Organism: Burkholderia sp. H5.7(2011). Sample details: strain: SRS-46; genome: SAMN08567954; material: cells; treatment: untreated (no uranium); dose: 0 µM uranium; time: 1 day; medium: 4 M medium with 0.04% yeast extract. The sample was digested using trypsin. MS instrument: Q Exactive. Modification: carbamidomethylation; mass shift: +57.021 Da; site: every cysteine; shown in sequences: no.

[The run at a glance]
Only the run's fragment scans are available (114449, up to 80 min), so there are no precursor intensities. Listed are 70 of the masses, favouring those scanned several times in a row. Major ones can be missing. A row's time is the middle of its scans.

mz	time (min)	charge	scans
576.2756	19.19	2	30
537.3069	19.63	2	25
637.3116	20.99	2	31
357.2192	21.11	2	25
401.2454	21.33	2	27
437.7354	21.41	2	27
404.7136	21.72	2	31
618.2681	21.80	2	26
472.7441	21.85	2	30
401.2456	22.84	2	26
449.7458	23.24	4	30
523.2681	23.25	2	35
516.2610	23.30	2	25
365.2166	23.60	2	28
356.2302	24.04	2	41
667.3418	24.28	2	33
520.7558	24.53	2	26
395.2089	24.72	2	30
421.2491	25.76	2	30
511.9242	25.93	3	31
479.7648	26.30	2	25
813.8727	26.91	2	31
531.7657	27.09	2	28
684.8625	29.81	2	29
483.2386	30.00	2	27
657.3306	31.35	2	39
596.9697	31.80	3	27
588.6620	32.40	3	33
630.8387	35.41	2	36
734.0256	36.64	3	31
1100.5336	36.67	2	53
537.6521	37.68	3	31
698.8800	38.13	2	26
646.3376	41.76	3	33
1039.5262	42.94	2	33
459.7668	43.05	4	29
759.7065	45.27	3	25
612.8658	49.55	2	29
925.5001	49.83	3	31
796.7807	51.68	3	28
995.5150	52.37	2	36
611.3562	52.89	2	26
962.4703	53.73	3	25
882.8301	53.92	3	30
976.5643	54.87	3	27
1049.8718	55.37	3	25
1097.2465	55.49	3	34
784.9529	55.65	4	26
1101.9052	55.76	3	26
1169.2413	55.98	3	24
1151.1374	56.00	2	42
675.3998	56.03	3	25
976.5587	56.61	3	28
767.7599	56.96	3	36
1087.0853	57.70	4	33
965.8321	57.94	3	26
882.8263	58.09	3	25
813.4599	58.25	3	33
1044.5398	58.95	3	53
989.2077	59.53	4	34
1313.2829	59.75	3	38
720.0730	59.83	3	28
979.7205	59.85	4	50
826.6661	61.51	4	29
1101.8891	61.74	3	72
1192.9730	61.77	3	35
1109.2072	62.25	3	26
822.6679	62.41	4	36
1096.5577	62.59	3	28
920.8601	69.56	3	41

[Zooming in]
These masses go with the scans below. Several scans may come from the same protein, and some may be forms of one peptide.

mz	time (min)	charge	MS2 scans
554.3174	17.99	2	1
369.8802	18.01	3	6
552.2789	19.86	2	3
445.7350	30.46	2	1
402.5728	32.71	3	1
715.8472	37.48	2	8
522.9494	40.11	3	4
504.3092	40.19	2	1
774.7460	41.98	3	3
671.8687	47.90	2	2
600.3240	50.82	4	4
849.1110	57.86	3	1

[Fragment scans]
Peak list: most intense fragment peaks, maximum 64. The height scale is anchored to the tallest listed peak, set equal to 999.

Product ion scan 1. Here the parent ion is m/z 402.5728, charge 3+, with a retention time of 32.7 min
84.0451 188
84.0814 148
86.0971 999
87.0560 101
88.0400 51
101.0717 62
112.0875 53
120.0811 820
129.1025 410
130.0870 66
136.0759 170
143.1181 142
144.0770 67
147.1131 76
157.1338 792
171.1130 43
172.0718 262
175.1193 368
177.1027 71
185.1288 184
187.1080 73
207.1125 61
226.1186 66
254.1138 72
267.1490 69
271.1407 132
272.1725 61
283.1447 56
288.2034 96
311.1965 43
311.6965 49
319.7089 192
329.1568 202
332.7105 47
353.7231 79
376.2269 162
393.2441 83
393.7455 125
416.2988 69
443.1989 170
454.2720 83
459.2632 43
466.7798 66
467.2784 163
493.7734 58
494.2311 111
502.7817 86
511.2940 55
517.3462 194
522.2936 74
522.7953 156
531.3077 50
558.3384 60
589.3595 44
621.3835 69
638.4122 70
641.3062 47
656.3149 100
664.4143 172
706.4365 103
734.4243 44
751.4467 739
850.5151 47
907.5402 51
Proposed peptide: ALNGVSFTLKR, probability 0.99
Explained peaks:
86.0971,imm(L/I)
120.0811,imm(F)
157.1338,a2
751.4467,y6
175.1193,y1
172.0718,internal NG
517.3462,y4
185.1288,b2
664.4143,y5
376.2269,y6(2+)
84.0814,imm(K-NH3)
271.1407,internal NGV
87.0560,imm(N)
502.7817,y9-NH3(2+)
454.2720,y8(2+)
187.1080,internal VS
416.2988,y3
144.0770,internal NG-CO
511.2940,y9(2+)
112.0875,imm(R-NH3)
907.5402,y8
332.7105,y5(2+)
850.5151,y7
734.4243,y6-NH3

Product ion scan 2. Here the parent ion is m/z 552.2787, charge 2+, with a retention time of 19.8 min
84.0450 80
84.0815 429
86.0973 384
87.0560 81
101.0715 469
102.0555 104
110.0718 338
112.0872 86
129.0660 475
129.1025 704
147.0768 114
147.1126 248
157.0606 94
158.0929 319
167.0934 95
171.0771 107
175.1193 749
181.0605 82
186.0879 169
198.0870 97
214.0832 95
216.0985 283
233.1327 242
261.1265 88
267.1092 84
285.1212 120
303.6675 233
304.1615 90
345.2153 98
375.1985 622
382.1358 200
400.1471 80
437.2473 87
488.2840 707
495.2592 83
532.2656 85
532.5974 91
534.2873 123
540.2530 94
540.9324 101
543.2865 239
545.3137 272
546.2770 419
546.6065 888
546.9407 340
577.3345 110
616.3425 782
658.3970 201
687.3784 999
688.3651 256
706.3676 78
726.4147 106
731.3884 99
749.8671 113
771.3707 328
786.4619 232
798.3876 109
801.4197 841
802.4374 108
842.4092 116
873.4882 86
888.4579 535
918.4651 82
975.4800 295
Proposed peptide: GASSNAQLAER, probability 0.99
Explained peaks:
687.3784,y6
801.4197,y7
616.3425,y5
175.1193,y1
488.2840,y4
375.1985,y3
888.4579,y8
129.0660,b2
101.0715,a2
86.0973,imm(L/I)
158.0929,y1-NH3
975.4800,y9
216.0985,b3
186.0879,internal NA
285.1212,b4-H2O
102.0555,imm(E)
198.0870,b3-H2O
304.1615,y2
112.0872,imm(R-NH3)
87.0560,imm(N)
84.0450,imm(E-H2O)
400.1471,b5-NH3

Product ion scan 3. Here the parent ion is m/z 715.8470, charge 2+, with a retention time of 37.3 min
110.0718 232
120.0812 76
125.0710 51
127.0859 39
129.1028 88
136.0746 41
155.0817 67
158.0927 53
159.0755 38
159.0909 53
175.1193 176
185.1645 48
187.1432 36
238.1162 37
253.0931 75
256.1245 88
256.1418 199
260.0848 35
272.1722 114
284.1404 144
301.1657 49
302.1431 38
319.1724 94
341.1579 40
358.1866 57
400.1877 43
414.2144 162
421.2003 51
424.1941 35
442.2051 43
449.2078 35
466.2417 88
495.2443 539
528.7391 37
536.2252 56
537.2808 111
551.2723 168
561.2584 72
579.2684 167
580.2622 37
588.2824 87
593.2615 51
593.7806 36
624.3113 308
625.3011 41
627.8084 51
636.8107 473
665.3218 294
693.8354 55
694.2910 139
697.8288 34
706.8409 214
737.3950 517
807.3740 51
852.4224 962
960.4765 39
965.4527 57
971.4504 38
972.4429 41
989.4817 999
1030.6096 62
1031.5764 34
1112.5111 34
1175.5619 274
Proposed peptide: unidentified

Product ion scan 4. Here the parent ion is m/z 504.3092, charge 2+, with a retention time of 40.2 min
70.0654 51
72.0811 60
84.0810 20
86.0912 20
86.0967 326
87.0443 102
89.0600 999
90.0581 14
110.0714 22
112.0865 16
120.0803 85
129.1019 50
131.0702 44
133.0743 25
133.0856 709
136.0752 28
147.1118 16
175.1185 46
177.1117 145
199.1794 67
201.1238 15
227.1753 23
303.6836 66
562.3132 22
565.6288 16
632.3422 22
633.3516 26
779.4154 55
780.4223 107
Proposed peptide: no confident match

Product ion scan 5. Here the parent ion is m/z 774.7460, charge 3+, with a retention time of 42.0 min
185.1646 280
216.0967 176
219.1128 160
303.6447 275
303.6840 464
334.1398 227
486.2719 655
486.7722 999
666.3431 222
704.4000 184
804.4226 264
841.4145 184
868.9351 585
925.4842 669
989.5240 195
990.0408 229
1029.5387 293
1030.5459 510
Proposed peptide: unidentified

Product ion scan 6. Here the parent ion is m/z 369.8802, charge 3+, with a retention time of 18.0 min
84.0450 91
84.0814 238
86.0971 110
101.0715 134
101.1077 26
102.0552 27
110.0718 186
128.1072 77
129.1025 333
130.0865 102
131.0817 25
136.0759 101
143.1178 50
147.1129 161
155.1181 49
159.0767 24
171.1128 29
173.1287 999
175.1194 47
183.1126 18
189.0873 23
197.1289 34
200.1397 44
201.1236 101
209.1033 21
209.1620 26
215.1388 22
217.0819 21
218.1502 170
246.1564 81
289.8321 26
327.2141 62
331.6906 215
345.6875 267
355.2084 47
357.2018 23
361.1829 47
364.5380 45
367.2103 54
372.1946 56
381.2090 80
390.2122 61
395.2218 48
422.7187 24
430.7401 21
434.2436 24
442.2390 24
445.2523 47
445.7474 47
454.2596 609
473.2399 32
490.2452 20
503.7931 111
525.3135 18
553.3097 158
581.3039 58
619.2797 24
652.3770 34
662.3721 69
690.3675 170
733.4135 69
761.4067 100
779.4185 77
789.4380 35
Proposed peptide: TVGLRPEHAK, probability 0.99
Explained peaks:
173.1287,a2
454.2596,y8(2+)
129.1025,y1-H2O
84.0814,imm(K-NH3)
110.0718,imm(H)
218.1502,y2
147.1129,y1
503.7931,y9(2+)
86.0971,imm(L/I)
130.0865,y1-NH3
201.1236,b2
84.0450,imm(E-H2O)
327.2141,internal GLR
581.3039,y5
143.1178,internal GL-CO
445.7474,b8(2+)
445.2523,y8-H2O(2+)
355.2084,y3
200.1397,y2-H2O
171.1128,internal GL
102.0552,imm(E)
101.1077,imm(K)
209.1033,internal HA
183.1126,b2-H2O

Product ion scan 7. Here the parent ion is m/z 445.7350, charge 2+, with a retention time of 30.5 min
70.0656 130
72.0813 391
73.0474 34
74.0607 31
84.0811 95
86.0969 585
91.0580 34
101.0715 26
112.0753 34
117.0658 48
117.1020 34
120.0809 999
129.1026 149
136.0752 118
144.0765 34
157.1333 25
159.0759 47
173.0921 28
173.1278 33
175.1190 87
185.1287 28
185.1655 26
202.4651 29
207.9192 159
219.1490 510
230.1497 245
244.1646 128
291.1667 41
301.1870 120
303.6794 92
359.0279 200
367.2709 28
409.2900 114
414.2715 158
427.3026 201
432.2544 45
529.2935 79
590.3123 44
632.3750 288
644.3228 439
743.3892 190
Proposed peptide: FVDDLGPK, probability 0.99
Explained peaks:
120.0809,imm(F)
86.0969,imm(L/I)
219.1490,a2
644.3228,y6
72.0813,imm(V)
743.3892,y7
414.2715,y4
129.1026,y1-H2O
70.0656,imm(P)
244.1646,y2
301.1870,y3
84.0811,imm(K-NH3)
529.2935,y5

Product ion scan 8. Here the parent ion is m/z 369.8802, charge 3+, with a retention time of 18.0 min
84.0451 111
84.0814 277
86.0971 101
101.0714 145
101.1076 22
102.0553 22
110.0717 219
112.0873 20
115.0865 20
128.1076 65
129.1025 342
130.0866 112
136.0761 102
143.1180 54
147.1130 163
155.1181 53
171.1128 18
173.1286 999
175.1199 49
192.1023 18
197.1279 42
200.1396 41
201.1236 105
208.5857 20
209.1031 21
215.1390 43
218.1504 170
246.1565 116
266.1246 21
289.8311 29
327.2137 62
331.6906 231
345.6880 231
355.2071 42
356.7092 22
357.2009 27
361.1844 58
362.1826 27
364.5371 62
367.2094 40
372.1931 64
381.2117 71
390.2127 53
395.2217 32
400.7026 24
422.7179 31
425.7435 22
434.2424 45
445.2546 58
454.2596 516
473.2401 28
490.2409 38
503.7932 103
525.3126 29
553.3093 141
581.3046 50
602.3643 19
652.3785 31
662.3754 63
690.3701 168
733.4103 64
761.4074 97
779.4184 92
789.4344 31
The same precursor as scan 6 and at about the same time. Recurring here: that scan's b2, y1, y2, y3, y5, y8(2+) and y9(2+).
Proposed peptide: TVGLRPEHAK, probability 0.99
Explained peaks:
173.1286,a2
454.2596,y8(2+)
129.1025,y1-H2O
84.0814,imm(K-NH3)
110.0717,imm(H)
218.1504,y2
147.1130,y1
130.0866,y1-NH3
84.0451,imm(E-H2O)
201.1236,b2
503.7932,y9(2+)
86.0971,imm(L/I)
327.2137,internal GLR
445.2546,y8-H2O(2+)
143.1180,internal GL-CO
581.3046,y5
355.2071,y3
200.1396,y2-H2O
101.1076,imm(K)
102.0553,imm(E)
209.1031,internal HA
112.0873,imm(R-NH3)
171.1128,internal GL

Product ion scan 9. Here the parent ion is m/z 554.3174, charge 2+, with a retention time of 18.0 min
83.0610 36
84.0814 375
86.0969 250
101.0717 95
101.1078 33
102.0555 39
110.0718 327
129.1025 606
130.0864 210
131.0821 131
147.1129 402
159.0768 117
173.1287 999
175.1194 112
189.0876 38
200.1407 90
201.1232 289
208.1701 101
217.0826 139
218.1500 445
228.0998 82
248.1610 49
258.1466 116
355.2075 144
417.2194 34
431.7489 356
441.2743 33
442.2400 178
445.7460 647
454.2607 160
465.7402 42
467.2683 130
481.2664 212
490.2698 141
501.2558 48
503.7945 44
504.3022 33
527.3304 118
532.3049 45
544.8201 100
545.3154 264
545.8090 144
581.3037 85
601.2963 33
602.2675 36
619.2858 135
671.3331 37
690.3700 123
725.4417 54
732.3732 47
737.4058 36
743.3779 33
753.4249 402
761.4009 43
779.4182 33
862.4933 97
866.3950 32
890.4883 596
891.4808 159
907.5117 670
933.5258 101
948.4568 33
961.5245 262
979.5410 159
The same neutral mass as scan 6, in a different charge state and at about the same time. The peaks in common include that scan's b2, b8(2+), y1, y2, y3, y5, y8(2+) and y9(2+).
Proposed peptide: TVGLRPEHAK, probability 0.99
Explained peaks:
173.1287,a2
907.5117,y8
445.7460,b8(2+)
129.1025,y1-H2O
890.4883,b8
218.1500,y2
147.1129,y1
753.4249,b7
84.0814,imm(K-NH3)
110.0718,imm(H)
201.1232,b2
545.3154,p-H2O(2+)
961.5245,b9
86.0969,imm(L/I)
481.2664,b9(2+)
130.0864,y1-NH3
454.2607,y8(2+)
355.2075,y3
545.8090,p-NH3(2+)
527.3304,b5
258.1466,b3
933.5258,a9
862.4933,a8
200.1407,y2-H2O
581.3037,y5
503.7945,y9(2+)
102.0555,imm(E)
737.4058,y6
101.1078,imm(K)

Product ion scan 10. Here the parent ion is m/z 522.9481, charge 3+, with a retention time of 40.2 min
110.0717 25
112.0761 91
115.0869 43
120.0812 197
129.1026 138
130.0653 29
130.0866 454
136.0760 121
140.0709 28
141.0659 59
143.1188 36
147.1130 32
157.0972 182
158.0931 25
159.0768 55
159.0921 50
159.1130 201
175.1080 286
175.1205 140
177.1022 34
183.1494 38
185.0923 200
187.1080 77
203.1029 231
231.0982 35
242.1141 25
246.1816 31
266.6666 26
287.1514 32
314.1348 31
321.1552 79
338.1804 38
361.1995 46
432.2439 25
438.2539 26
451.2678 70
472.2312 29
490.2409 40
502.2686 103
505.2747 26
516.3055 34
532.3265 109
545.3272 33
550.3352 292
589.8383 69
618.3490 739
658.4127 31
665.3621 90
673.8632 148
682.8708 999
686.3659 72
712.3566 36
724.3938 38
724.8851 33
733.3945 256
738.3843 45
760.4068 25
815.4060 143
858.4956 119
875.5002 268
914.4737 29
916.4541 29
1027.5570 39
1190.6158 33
Proposed peptide: TTEGFRPIDVLYR, probability 0.99
Explained peaks:
682.8708,y11(2+)
618.3490,y10(2+)
550.3352,y4
175.1080,a2
875.5002,y7
733.3945,y12(2+)
203.1029,b2
185.0923,b2-H2O
120.0812,imm(F)
673.8632,y11-H2O(2+)
175.1205,y1
136.0760,imm(Y)
532.3265,y4-H2O
665.3621,y5
321.1552,y2-NH3
451.2678,y3
589.8383,y9(2+)
361.1995,internal GFR
490.2409,internal EGFR
338.1804,y2
724.3938,y12-H2O(2+)
231.0982,internal TE
516.3055,y8(2+)
724.8851,y12-NH3(2+)
314.1348,b3-H2O
438.2539,y7(2+)
158.0931,y1-NH3

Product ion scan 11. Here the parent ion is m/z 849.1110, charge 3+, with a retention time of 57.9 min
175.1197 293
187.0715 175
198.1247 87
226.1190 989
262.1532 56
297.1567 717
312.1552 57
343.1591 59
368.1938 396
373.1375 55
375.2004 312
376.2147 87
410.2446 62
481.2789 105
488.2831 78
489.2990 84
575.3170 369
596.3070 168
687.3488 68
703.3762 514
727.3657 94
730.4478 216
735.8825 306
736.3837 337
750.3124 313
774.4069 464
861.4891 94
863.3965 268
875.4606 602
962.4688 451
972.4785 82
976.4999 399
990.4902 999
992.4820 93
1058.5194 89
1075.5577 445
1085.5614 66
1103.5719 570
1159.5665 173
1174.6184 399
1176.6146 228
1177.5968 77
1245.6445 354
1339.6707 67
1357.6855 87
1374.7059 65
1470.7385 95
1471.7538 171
Proposed peptide: VGGEEFMVLLPQAALDTARSVGER, probability 0.98
Explained peaks:
990.4902,y9
226.1190,internal PQ
875.4606,y8
1103.5719,y10
703.3762,y6
774.4069,y7
962.4688,b9
1075.5577,b10
1174.6184,y11
1245.6445,y12
736.3837,y14(2+) iso1
750.3124,b7
735.8825,y14(2+)
175.1197,y1
187.0715,internal GE
1470.7385,y14
727.3657,y14-NH3(2+)
972.4785,y9-H2O
1177.5968,b23-NH3(2+)
687.3488,y13(2+)
1085.5614,y10-H2O
343.1591,b4

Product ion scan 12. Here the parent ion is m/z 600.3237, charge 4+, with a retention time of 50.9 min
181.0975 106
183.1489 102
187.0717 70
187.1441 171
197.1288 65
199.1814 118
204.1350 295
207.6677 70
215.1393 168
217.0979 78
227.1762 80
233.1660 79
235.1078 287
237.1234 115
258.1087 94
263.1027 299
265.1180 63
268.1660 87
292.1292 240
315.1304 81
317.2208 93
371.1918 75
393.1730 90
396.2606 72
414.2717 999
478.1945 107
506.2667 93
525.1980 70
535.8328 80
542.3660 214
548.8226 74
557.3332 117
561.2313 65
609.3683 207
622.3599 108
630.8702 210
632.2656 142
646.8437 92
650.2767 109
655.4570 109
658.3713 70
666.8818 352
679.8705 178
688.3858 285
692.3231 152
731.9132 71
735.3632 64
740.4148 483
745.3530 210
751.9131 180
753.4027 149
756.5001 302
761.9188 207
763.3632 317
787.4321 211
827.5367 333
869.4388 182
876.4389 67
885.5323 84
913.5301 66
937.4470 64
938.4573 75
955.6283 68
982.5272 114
Proposed peptide: unknown

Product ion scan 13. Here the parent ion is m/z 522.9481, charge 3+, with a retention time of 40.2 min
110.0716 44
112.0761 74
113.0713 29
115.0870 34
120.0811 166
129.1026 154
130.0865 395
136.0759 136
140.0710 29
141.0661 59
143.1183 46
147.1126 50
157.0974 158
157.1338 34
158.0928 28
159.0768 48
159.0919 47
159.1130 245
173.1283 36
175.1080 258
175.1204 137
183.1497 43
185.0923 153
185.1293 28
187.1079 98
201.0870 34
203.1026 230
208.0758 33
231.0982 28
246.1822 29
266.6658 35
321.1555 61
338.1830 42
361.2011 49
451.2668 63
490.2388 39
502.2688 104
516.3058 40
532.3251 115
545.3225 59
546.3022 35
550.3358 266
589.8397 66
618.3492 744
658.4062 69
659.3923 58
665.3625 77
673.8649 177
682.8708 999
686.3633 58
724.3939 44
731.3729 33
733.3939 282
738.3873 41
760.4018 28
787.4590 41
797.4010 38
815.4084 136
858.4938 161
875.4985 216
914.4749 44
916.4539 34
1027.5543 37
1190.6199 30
Same precursor as scan 10 and at about the same time. Recurring here: that scan's y4, y5, y7, y8(2+), y9(2+), y10(2+), y11(2+) and y12(2+).
Proposed peptide: TTEGFRPIDVLYR, probability 0.99
Explained peaks:
682.8708,y11(2+)
618.3492,y10(2+)
733.3939,y12(2+)
550.3358,y4
175.1080,a2
203.1026,b2
875.4985,y7
673.8649,y11-H2O(2+)
120.0811,imm(F)
185.0923,b2-H2O
175.1204,y1
136.0759,imm(Y)
532.3251,y4-H2O
665.3625,y5
589.8397,y9(2+)
451.2668,y3
321.1555,y2-NH3
361.2011,internal GFR
724.3939,y12-H2O(2+)
338.1830,y2
516.3058,y8(2+)
490.2388,internal EGFR
231.0982,internal TE
158.0928,y1-NH3

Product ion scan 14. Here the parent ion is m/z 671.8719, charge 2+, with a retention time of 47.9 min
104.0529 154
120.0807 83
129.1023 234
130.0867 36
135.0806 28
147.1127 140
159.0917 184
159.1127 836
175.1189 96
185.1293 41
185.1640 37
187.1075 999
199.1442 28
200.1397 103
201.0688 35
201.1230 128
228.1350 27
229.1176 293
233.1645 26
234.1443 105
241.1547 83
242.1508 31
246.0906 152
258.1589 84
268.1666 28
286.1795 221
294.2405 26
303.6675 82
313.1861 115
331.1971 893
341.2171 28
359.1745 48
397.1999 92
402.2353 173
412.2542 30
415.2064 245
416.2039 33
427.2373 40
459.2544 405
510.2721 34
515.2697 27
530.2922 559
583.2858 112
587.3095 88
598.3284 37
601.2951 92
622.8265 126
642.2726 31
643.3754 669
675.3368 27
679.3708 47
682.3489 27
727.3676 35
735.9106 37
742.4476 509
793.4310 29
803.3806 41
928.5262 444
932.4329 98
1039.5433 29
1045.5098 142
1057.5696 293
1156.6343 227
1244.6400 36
Proposed peptide: SVVEWVLAGAPSK, probability 0.99
Explained peaks:
187.1075,b2
331.1971,y3
159.1127,a2
643.3754,y7
530.2922,y6
742.4476,y8
928.5262,y9
459.2544,y5
229.1176,internal VE
1057.5696,y10
129.1023,y1-H2O
1156.6343,y11
286.1795,b3
159.0917,imm(W)
402.2353,y4
147.1127,y1
201.1230,internal VE-CO
313.1861,y3-H2O
583.2858,b5-H2O
234.1443,y2
601.2951,b5
185.1293,internal LA
130.0867,y1-NH3
242.1508,internal LAG
1039.5433,y10-H2O
199.1442,internal VV
268.1666,b3-H2O
341.2171,internal VLAG
682.3489,b6-H2O

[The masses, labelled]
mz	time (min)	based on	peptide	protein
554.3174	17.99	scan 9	TVGLRPEHAK	ABC transporter ATP-binding protein (A0AB74DDD7)
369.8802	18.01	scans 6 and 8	TVGLRPEHAK	ABC transporter ATP-binding protein (A0AB74DDD7)
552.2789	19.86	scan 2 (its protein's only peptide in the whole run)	GASSNAQLAER	MarR family transcriptional regulator (A0ABD6Q7S9) (rests on one peptide)
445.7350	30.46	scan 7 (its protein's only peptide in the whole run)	FVDDLGPK	Uncharacterized protein (A0A103RUC3) (rests on one peptide)
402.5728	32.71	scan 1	ALNGVSFTLKR	ABC transporter ATP-binding protein (A0AB74DDD7)
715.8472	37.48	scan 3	unlabelled	-
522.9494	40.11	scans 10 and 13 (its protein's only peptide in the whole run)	TTEGFRPIDVLYR	Circularly permuted ATP-grasp type 2 domain-containing protein (A0A0J5W7D0) (rests on one peptide)
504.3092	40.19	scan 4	unlabelled	-
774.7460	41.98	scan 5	unlabelled	-
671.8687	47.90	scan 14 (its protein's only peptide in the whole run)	SVVEWVLAGAPSK	Cytochrome c, class I (A0AAE8NI78) (rests on one peptide)
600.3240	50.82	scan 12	unlabelled	-
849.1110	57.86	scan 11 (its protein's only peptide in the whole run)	VGGEEFMVLLPQAALDTARSVGER	diguanylate cyclase (A0A0J5ZY53) (rests on one peptide)

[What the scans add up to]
- Scans 1, 6, 8 and 9: 2 peptides of ABC transporter ATP-binding protein (DF015_03810, A0AB74DDD7, Burkholderia ubonensis). These scans cover residues 41-51 and 151-160 of its 338 residues.